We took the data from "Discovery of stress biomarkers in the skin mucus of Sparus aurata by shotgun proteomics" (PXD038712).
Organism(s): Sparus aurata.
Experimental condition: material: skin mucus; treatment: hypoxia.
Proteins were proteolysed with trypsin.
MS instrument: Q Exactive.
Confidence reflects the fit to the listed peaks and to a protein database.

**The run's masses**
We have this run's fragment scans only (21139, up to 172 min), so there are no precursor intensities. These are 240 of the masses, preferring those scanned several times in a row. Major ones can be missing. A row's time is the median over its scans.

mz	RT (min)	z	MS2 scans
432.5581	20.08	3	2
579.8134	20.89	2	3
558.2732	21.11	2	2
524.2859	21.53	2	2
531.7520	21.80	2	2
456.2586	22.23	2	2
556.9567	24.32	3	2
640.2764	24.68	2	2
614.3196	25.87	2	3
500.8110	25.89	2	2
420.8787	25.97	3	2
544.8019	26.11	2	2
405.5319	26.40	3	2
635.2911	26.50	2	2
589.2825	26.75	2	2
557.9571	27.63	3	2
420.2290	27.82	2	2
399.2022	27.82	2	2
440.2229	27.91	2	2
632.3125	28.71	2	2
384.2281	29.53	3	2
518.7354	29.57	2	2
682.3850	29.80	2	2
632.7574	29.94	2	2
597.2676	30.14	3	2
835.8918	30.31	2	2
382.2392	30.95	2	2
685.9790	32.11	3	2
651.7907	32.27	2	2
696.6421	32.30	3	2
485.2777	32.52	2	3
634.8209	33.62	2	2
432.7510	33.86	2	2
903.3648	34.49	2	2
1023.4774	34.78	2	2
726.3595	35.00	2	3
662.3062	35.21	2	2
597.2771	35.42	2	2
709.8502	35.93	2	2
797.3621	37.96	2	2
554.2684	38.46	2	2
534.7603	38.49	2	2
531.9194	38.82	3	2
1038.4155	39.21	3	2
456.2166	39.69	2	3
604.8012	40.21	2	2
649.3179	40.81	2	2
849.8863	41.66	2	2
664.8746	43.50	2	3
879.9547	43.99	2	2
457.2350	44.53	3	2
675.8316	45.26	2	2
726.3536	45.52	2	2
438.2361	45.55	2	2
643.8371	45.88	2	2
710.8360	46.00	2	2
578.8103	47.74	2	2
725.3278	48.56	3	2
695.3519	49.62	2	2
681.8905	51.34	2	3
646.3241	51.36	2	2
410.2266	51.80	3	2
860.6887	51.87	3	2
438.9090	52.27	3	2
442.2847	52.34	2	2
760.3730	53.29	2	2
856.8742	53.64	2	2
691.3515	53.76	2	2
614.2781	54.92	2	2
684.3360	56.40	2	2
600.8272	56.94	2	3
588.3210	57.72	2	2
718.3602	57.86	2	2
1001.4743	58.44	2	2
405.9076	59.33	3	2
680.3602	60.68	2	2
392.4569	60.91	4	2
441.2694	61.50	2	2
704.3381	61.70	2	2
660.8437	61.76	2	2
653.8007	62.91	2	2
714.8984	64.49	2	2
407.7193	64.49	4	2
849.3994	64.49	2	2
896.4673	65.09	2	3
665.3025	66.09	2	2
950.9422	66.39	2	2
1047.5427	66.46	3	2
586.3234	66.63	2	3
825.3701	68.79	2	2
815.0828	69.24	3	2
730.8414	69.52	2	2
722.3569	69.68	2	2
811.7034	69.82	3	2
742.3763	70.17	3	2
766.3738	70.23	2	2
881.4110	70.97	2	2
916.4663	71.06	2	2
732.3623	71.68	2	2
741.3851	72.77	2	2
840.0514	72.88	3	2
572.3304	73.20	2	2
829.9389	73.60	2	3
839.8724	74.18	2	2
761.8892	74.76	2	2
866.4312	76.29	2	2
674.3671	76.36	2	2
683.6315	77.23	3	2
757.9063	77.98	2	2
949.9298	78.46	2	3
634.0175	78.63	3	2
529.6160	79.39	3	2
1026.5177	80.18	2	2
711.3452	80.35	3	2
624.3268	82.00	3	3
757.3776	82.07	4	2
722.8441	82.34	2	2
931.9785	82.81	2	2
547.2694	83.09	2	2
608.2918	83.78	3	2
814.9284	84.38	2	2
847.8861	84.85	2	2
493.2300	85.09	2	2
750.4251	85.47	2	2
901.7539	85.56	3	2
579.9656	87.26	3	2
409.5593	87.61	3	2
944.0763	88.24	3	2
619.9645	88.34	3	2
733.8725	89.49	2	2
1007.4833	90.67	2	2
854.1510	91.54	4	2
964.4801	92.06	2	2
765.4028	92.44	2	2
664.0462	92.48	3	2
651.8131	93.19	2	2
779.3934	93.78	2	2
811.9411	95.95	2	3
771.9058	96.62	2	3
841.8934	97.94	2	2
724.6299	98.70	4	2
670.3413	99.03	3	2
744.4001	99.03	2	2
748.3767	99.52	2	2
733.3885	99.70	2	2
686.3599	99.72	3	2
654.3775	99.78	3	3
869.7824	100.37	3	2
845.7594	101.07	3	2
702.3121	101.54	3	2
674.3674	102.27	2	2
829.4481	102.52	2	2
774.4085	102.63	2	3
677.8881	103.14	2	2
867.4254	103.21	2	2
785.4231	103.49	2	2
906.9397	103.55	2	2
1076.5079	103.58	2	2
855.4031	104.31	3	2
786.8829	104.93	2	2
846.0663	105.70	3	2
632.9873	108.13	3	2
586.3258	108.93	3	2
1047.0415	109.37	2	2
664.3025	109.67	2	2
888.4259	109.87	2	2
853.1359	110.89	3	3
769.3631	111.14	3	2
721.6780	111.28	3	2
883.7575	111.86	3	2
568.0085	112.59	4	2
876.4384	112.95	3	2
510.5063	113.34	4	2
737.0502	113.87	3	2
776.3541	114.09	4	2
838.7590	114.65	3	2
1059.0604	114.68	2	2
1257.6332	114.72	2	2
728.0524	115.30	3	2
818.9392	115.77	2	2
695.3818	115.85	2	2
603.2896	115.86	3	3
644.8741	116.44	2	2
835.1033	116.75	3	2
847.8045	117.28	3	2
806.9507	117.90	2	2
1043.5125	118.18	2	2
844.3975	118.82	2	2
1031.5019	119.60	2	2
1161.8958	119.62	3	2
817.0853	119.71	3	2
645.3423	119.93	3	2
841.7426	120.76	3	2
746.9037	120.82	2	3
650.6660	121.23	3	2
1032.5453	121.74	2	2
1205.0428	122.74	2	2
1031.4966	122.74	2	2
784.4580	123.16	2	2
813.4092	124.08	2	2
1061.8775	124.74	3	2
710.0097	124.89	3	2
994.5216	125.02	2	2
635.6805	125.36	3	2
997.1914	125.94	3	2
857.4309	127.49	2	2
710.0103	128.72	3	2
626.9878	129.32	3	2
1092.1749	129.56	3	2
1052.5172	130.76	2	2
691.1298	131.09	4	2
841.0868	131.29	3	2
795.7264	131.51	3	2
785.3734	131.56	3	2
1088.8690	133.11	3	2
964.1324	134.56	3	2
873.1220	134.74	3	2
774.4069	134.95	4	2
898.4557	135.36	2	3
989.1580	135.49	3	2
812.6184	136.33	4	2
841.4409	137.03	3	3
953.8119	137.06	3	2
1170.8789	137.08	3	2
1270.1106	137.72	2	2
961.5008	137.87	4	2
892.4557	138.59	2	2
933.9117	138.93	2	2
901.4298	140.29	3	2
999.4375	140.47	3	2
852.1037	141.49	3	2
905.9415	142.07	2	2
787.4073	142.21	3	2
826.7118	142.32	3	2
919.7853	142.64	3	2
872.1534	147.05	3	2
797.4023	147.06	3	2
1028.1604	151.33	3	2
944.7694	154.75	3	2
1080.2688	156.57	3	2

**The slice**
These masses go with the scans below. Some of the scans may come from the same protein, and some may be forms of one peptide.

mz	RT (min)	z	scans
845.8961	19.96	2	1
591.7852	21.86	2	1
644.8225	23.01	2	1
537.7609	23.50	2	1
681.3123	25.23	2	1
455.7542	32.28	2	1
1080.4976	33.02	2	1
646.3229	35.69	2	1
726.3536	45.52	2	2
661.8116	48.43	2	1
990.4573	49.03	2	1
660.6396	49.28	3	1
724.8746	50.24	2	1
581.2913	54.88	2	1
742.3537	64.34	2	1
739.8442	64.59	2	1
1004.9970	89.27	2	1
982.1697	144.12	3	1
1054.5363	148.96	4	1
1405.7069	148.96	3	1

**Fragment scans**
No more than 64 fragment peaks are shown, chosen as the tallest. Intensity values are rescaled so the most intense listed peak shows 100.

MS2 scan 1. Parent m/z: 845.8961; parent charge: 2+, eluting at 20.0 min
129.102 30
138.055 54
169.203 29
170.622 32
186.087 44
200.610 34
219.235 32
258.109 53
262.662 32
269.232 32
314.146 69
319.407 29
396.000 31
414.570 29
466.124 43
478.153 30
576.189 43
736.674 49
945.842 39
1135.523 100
Matched peaks: 129.102: y1-H2O+; 186.087: b2+; 314.146: b3+; 1135.523: y10+
Best match: GQQELSQQTNEETAK [60%]

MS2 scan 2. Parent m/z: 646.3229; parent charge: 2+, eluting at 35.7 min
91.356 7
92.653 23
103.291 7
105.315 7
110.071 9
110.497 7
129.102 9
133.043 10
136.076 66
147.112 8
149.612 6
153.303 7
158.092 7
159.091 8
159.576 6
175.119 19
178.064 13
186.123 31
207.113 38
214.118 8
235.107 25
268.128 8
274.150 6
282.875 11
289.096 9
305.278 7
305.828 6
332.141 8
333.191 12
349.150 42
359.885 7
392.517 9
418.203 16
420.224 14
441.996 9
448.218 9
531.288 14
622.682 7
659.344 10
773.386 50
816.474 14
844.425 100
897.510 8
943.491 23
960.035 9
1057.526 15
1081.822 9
Matched peaks: 136.076: imm. Y; 158.092: y1-NH3+; 175.119: y1+; 186.123: int. NV-CO; 207.113: a2+; 214.118: int. NV; 235.107: b2+; 349.150: b3+; 418.203: y3+; 420.224: a4+; 448.218: b4+; 531.288: y4+; 659.344: y5+; 773.386: y6+; 844.425: y7+; 943.491: y8+; 1057.526: y9+
Best match: YANVANQLNER [99%]

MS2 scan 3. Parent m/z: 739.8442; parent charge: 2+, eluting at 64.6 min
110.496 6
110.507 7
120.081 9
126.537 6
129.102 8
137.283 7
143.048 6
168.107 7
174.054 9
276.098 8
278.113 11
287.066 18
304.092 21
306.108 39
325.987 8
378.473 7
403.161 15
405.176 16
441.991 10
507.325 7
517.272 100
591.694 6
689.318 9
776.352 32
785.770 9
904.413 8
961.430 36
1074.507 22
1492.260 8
Matched peaks: 278.113: a3+; 306.108: b3+; 405.176: b4+; 1074.507: y10+
Best match: MSSVASSVEDPDVR [60%]

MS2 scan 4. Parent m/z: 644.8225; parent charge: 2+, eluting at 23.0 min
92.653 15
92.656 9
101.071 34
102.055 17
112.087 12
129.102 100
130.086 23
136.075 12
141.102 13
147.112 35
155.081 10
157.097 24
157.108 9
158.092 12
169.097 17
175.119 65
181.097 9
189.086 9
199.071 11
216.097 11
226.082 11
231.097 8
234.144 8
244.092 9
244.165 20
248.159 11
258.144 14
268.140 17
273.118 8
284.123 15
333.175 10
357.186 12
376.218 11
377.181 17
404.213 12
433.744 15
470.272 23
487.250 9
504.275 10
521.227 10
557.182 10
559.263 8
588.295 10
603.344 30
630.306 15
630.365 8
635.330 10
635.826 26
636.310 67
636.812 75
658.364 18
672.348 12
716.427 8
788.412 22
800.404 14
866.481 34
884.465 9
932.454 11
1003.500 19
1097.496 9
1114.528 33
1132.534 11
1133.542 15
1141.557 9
Matched peaks: 101.071: imm. Q; 102.055: imm. E; 112.087: imm. R-NH3; 157.108: y1-H2O+; 158.092: y1-NH3+; 175.119: y1+; 273.118: y2-NH3+; 357.186: b3+; 559.263: b5+; 636.310: parent-NH3++; 636.812: parent-NH3++ iso1; 672.348: b6+; 800.404: b7+; 932.454: y8+; 1097.496: b10-NH3+; 1114.528: b10+; 1132.534: y10+; 1133.542: y10+ iso1
Best match: RAEAMLQQADR [99%]

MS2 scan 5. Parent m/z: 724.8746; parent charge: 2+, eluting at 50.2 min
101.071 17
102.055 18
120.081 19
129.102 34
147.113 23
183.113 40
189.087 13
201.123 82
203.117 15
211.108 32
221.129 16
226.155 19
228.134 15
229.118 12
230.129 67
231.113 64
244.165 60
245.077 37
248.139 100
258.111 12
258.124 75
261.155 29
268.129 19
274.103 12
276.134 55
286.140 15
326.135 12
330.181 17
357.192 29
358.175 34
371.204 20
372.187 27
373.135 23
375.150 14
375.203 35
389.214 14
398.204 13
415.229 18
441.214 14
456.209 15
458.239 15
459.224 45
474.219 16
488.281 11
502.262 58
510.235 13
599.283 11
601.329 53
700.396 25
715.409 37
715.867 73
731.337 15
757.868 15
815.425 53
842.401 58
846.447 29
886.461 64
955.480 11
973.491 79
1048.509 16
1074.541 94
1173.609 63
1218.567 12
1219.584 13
Matched peaks: 101.071: a1+; 120.081: imm. F; 129.102: y1-H2O+; 147.113: y1+; 183.113: int. VT-H2O; 189.087: int. TS; 201.123: int. VT; 226.155: y2-H2O+; 244.165: y2+; 248.139: a2+; 258.124: b2-H2O+; 274.103: int. SAD; 276.134: b2+; 286.140: int. ADV; 357.192: b3-H2O+; 358.175: b3-NH3+; 375.150: int. TSAD; 375.203: b3+; 398.204: y4-NH3+; 415.229: y4+; 458.239: b4-H2O+; 459.224: b4-NH3+; 502.262: y5+; 601.329: y6+; 700.396: y7+; 715.867: parent-H2O++; 731.337: b7-H2O+; 815.425: y8+; 886.461: y9+; 955.480: y10-H2O+; 973.491: y10+; 1074.541: y11+; 1173.609: y12+
Best match: QFVTSADVVSGNPK [99%]
Likely also present: EVDEQMLNVQNK, charge 2, m/z 723.85; its peaks: 229.118: b2+; 261.155: y2+; 389.214: y3+; 488.281: y4+; 715.409: y6+; 846.447: y7+

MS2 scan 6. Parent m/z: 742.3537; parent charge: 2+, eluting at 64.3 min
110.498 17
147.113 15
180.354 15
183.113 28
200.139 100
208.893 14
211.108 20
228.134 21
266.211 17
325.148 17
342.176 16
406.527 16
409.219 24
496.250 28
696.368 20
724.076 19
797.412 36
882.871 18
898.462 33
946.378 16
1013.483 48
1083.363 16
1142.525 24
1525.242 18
Matched peaks: 200.139: a2+; 211.108: b2-NH3+; 228.134: b2+; 325.148: b3-NH3+; 342.176: b3+; 409.219: y3+; 496.250: y4+; 696.368: y6+; 797.412: y7+; 898.462: y8+; 1013.483: y9+; 1142.525: y10+
Best match: NLNEDTTSLSFSR [99%]

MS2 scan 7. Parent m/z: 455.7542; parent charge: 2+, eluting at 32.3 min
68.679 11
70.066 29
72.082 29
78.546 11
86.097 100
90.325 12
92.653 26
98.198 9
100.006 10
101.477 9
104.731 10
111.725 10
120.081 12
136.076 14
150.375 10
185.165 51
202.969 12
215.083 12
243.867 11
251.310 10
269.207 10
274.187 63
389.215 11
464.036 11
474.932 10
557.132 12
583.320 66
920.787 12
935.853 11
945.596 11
Matched peaks: 70.066: imm. P; 72.082: imm. V; 86.097: imm. L/I; 185.165: a2+; 274.187: y2+; 389.215: y3+; 583.320: y5+
Best match: IVDPPDVR [90%]

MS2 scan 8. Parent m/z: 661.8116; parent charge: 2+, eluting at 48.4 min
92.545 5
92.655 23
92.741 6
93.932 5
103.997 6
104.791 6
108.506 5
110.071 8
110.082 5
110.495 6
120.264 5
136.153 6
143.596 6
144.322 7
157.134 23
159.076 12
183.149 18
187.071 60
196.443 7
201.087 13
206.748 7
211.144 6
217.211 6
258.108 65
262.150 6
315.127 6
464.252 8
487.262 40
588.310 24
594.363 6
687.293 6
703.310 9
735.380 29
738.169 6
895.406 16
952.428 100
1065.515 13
Matched peaks: 159.076: a2+; 187.071: b2+; 201.087: int. EA; 258.108: b3+; 262.150: y2+; 487.262: y4+; 588.310: y5+; 735.380: y6+; 895.406: y7+; 952.428: y8+; 1065.515: y9+
Best match: GEAIGC(cam)FTPQSR [99%]

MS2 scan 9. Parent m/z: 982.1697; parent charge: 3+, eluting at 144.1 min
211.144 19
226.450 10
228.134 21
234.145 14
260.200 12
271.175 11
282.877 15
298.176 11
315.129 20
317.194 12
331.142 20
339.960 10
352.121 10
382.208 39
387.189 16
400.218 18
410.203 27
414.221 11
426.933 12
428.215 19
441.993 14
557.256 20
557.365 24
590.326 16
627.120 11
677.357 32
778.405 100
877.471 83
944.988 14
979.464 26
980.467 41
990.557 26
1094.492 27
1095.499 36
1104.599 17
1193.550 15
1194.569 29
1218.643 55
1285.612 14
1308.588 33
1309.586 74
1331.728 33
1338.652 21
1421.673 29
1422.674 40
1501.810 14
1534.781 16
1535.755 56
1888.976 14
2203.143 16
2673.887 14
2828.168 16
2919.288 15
Matched peaks: 317.194: y3+; 331.142: int. IC(cam)G; 387.189: b3+; 557.256: int. PSSDAV; 590.326: y6+; 677.357: y7+; 778.405: y8+; 877.471: y9+; 990.557: y10+; 1104.599: y11+; 1218.643: y12+; 1331.728: y13+; 1888.976: y18+
Best match: EKEPSSDAVINIC(cam)GILNNLVTSSSVAAR [90%]
Likely also present: EAGGILLDVDGGPFDLMSR, charge 2, m/z 981.48; its peaks: 315.129: b4+; 428.215: b5+; 979.464: y9+; 1094.492: y10+; 1308.588: y12+; 1421.673: y13+

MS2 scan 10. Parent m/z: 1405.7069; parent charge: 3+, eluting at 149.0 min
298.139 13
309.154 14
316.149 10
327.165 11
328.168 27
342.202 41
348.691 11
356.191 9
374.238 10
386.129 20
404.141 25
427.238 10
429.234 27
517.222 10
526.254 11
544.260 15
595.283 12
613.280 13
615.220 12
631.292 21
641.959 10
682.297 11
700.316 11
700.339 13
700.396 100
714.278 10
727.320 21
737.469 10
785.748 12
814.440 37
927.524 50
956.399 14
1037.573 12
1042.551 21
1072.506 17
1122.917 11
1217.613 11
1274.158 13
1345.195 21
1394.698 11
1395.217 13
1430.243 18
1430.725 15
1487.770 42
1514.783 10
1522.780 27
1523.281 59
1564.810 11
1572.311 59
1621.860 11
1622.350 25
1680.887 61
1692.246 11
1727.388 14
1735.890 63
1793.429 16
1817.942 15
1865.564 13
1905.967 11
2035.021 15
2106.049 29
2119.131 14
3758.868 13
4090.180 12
Matched peaks: 298.139: int. ISD-H2O; 309.154: int. PQT-H2O; 316.149: int. ISD; 327.165: int. PQT; 328.168: int. PMV; 342.202: b3+; 356.191: int. VANA; 374.238: y3+; 404.141: int. SDSN; 427.238: int. PMVV; 429.234: b4+; 526.254: b5-H2O+; 544.260: b5+; 613.280: b6-H2O+; 631.292: b6+; 700.396: y6+; 727.320: b7-H2O+; 814.440: y7+; 927.524: y8+; 956.399: b9-NH3+; 1042.551: y9+; 1072.506: b10+; 1217.613: y22++; 1274.158: y23++; 1345.195: y25++; 1430.243: y27++; 1522.780: y29++; 1523.281: y29++ iso1; 1572.311: y30++; 1621.860: y31++; 1622.350: y31++ iso1; 1680.887: y15+; 1727.388: y33-NH3++; 1735.890: y33++; 1817.942: y16+; 2035.021: b39++
Best match: DLISDSNPMVVANAVAALSEIAESHPNSNLLDLNPQTINK [99%]

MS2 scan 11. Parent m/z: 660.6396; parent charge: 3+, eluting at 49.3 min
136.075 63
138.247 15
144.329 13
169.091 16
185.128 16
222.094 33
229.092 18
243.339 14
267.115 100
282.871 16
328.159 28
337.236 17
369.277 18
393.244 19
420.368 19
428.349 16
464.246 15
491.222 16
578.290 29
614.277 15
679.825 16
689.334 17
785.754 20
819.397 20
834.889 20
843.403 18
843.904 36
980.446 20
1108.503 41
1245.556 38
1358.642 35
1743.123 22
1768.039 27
Matched peaks: 136.075: imm. Y; 229.092: int. NN; 267.115: a2+; 328.159: int. NNV; 464.246: y4+; 491.222: int. YNNV; 578.290: y5+; 614.277: y10-H2O++; 679.825: y11++; 834.889: y14-NH3++; 843.403: y14++; 843.904: y14++ iso1; 980.446: y8+; 1108.503: y9+; 1245.556: y10+; 1358.642: y11+
Best match: MYNNVLHQC(cam)EINSTTR [90%]

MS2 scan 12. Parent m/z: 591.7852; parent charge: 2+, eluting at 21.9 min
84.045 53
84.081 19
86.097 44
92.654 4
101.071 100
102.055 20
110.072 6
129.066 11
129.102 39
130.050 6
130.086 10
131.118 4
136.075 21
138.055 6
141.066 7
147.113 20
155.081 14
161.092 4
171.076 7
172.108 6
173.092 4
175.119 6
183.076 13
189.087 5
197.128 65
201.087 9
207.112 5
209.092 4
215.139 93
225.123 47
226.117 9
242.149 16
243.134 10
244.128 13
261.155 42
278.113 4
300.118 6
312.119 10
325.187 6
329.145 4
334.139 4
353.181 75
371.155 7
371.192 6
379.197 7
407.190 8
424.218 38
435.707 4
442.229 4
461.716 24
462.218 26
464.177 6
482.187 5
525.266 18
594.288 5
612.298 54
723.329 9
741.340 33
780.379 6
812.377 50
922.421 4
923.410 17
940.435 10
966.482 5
Matched peaks: 84.045: imm. E-H2O; 84.081: imm. K-NH3; 86.097: imm. L/I; 101.071: imm. Q; 102.055: a1+; 129.102: y1-H2O+; 130.086: y1-NH3+; 136.075: imm. Y; 147.113: y1+; 161.092: int. ST-CO; 171.076: int. ST-H2O; 173.092: int. AE-CO; 183.076: int. AE-H2O; 189.087: int. ST; 201.087: int. AE; 215.139: a2+; 225.123: b2-H2O+; 242.149: int. LQ; 243.134: b2+; 244.128: y2-NH3+; 261.155: y2+; 278.113: int. YN; 329.145: int. QAE; 353.181: b3-H2O+; 371.192: b3+; 407.190: y3-NH3+; 424.218: y3+; 442.229: b4+; 461.716: y8-H2O++; 462.218: y8-H2O++ iso1; 525.266: y4+; 594.288: y5-H2O+; 612.298: y5+; 723.329: y6-H2O+; 741.340: y6+; 812.377: y7+; 922.421: b8+; 923.410: y8-NH3+; 940.435: y8+
Best match: ELQAESTYNK [99%]

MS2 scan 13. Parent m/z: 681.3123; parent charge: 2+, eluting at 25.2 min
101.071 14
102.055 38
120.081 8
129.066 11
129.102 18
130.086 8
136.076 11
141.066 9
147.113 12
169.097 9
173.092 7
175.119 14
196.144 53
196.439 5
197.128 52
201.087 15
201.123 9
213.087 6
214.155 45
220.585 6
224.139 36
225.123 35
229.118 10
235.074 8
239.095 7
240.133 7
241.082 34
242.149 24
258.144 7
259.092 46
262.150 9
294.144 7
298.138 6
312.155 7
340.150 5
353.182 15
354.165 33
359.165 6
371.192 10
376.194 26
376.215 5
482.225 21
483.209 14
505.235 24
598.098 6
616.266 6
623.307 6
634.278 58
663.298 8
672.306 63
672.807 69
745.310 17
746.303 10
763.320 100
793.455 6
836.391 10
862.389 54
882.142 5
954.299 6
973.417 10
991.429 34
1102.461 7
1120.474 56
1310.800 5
Matched peaks: 101.071: a1+; 102.055: imm. E; 175.119: y1+; 201.123: int. EV-CO; 214.155: a2+; 224.139: b2-H2O+; 225.123: b2-NH3+; 229.118: int. EV; 241.082: int. EE-H2O; 242.149: b2+; 259.092: int. EE; 262.150: y2+; 353.182: b3-H2O+; 354.165: b3-NH3+; 359.165: y3-NH3+; 371.192: b3+; 376.194: y3+; 482.225: b4-H2O+; 483.209: b4-NH3+; 505.235: y4+; 616.266: y5-H2O+; 634.278: y5+; 672.306: parent-H2O++; 672.807: parent-H2O++ iso1; 745.310: y6-H2O+; 763.320: y6+; 862.389: y7+; 973.417: y8-H2O+; 991.429: y8+; 1102.461: y9-H2O+; 1120.474: y9+
Best match: QLEEVEEENSR [99%]

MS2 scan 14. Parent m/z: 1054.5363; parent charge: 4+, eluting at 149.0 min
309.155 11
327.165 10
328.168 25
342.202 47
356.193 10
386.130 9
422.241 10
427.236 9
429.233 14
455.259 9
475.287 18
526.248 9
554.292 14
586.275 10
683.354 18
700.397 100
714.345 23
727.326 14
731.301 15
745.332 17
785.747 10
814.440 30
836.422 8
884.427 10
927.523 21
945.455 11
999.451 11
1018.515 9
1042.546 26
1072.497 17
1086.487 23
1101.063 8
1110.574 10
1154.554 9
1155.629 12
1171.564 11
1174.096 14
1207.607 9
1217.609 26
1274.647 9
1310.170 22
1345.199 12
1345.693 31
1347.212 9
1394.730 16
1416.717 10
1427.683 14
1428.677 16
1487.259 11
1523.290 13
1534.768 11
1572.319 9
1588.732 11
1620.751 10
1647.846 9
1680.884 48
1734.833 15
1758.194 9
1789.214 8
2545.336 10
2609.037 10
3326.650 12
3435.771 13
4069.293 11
Same neutral mass as scan 10, at another charge and at about the same time. The peaks in common include scan 10's y6+, y7+, y8+, y9+, y15+, y22++, y25++ and y30++.
Matched peaks: 309.155: int. PQT-H2O; 327.165: int. PQT; 328.168: int. PMV; 342.202: b3+; 356.193: int. VANA; 427.236: int. PMVV; 429.233: b4+; 455.259: y8-H2O++; 475.287: y4+; 526.248: b5-H2O+; 554.292: int. PQTIN; 700.397: y6+; 727.326: b7-H2O+; 745.332: b7+; 814.440: y7+; 927.523: y8+; 1042.546: y9+; 1072.497: b10+; 1101.063: y20-NH3++; 1155.629: y10+; 1171.564: b11+; 1174.096: y21++; 1217.609: y22++; 1345.199: y25++; 1345.693: y25++ iso1; 1394.730: y26++; 1427.683: b14+; 1428.677: b14+ iso1; 1487.259: y28++; 1572.319: y30++; 1680.884: y15+
Best match: DLISDSNPMVVANAVAALSEIAESHPNSNLLDLNPQTINK [90%]

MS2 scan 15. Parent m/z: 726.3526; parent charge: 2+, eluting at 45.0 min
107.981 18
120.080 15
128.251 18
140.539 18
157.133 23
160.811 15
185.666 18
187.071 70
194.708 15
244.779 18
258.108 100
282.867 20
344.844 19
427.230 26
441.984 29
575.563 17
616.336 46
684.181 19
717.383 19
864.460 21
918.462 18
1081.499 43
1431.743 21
Compared with scan 8, this peptide measures about 129.08 Da heavier. Shared peaks include scan 8's b2+ and b3+. Shifted by that mass: scan 8's y4+ to 616.336 (y5+ here), y5+ to 717.383 (y6+ here), y6+ to 864.460 (y7+ here), y8+ to 1081.499 (y9+ here).
Matched peaks: 120.080: imm. F; 187.071: b2+; 258.108: b3+; 616.336: y5+; 717.383: y6+; 864.460: y7+; 1081.499: y9+
Best match: GEAIGC(cam)FTPQSR(cit)K [90%]; or GEAIGC(cam)FTPQ(deam)SRK [5%]
Positional isomers that this scan does not fully resolve.

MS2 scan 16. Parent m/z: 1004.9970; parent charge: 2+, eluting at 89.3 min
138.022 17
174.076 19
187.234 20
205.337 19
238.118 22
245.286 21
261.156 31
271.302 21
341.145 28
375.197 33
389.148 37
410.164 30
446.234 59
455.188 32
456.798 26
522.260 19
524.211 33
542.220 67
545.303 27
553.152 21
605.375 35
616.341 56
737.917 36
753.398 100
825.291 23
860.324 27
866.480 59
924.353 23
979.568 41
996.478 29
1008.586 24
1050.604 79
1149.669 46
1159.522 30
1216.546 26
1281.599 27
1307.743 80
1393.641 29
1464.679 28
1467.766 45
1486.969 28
Matched peaks: 261.156: y2+; 341.145: b4+; 375.197: y3+; 446.234: y4+; 455.188: b5+; 524.211: b6-H2O+; 542.220: b6+; 545.303: y5+; 616.341: y6+; 753.398: y7+; 860.324: b9+; 866.480: y8+; 979.568: y9+; 996.478: parent-NH3++; 1050.604: y10+; 1149.669: y11+; 1307.743: y13+; 1393.641: b14+; 1464.679: b15+; 1467.766: y14+
Best match: (pyro)-QTAGNSC(cam)GTVALLHAVANNK [99%]

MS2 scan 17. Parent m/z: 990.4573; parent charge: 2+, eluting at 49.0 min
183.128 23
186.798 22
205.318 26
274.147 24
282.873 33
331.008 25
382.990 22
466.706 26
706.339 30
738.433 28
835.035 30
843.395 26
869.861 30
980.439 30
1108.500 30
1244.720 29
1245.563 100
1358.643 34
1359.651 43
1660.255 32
The same neutral mass as scan 11, in a different charge state and at about the same time. Shared peaks include that scan's y8+, y9+, y10+, y11+ and y14++.
Matched peaks: 843.395: y14++; 980.439: y8+; 1108.500: y9+; 1245.563: y10+; 1358.643: y11+; 1359.651: y11+ iso1
Best match: MYNNVLHQC(cam)EINSTTR [90%]

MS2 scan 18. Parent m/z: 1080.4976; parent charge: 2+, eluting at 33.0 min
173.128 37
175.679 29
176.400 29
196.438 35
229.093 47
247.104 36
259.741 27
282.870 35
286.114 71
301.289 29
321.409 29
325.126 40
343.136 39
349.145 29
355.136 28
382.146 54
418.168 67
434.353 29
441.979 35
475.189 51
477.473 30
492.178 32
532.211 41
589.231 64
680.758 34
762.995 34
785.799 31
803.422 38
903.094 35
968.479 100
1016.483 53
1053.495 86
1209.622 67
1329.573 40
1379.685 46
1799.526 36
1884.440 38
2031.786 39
Matched peaks: -
Best match: no reliable match

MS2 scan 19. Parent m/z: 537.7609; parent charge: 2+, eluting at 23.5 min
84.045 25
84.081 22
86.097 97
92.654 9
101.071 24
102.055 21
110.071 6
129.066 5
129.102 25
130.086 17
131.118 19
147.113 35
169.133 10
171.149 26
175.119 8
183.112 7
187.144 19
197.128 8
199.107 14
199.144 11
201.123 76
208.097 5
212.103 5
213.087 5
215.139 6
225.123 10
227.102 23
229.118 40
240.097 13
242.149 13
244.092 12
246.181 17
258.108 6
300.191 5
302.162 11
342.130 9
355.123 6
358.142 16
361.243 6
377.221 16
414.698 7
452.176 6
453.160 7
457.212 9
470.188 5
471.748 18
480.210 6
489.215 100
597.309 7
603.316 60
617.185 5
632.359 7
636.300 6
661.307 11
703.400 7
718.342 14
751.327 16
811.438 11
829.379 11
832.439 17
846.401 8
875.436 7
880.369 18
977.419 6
Matched peaks: 84.045: imm. E-H2O; 84.081: imm. K-NH3; 101.071: imm. Q; 102.055: imm. E; 129.102: y1-H2O+; 130.086: y1-NH3+; 147.113: y1+; 201.123: a2+; 229.118: b2+; 246.181: y2+; 302.162: y5++; 342.130: int. DPE; 358.142: int. PEM; 377.221: y3+; 414.698: y7-H2O++; 457.212: int. PEMV; 470.188: int. EQDP; 603.316: y5+; 718.342: y6+; 829.379: y7-NH3+; 846.401: y7+
Best match: VEQDPEMVK [99%]

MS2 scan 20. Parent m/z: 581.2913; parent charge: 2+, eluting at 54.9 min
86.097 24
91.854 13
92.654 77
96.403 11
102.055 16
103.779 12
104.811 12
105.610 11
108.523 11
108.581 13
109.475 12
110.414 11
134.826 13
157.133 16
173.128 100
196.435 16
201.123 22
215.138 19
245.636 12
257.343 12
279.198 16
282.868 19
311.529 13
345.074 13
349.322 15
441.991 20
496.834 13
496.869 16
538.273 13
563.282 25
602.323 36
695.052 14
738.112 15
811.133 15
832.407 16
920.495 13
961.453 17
Matched peaks: 86.097: imm. L/I; 102.055: imm. E; 173.128: a2+; 201.123: b2+; 602.323: y5+; 832.407: y7+; 961.453: y8+
Best match: SLETEAENLR [90%]

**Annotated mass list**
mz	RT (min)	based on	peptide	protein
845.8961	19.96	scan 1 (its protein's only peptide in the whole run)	GQQELSQQTNEETAK (uncertain)	CGNL1, if the peptide is right (rests on one peptide)
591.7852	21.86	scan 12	ELQAESTYNK	evpla
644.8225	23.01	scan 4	RAEAMLQQADR	PLS3
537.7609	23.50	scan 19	VEQDPEMVK	evpla
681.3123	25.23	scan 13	QLEEVEEENSR	myh14
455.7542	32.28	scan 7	IVDPPDVR	evpla
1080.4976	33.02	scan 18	unknown	-
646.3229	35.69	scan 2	YANVANQLNER	evpla
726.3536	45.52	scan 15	GEAIGC(cam)FTPQSR(cit)K (site uncertain)	PKP3
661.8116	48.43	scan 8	GEAIGC(cam)FTPQSR	PKP3
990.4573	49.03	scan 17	MYNNVLHQC(cam)EINSTTR	PKP3
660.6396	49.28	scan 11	MYNNVLHQC(cam)EINSTTR	PKP3
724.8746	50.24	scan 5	QFVTSADVVSGNPK	PLS3
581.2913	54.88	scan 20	SLETEAENLR	myh14
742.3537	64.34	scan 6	NLNEDTTSLSFSR	THOP1
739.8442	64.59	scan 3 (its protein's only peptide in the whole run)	MSSVASSVEDPDVR (uncertain)	tmem63a, if the peptide is right (rests on one peptide)
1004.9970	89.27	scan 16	(pyro)-QTAGNSC(cam)GTVALLHAVANNK	UCHL1
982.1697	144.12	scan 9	EKEPSSDAVINIC(cam)GILNNLVTSSSVAAR	PKP3
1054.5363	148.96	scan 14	DLISDSNPMVVANAVAALSEIAESHPNSNLLDLNPQTINK	AP1B1
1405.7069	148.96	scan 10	DLISDSNPMVVANAVAALSEIAESHPNSNLLDLNPQTINK	AP1B1

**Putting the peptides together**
- Scans 2, 7, 12 and 19: 4 peptides of Envoplakin a (evpla, A0A671YGU6). These scans cover residues 245-252, 707-717, 1055-1063 and 1930-1939 of its 1991 residues.
- Scans 4 and 5: 2 peptides of Plastin-3 (PLS3, A0A671X3K8). These scans cover residues 332-342 and 347-360 of its 627 residues.
- Scans 8, 9, 11, 15 and 17: 4 peptides of Plakophilin 3a (PKP3, A0A671U4I6). These scans cover residues 612-624, 657-672 and 757-784 of its 847 residues.
- Scans 13 and 20: 2 peptides of Myosin-10-like (myh14, A0A671X426). These scans cover residues 1580-1589 and 1929-1939 of its 2039 residues.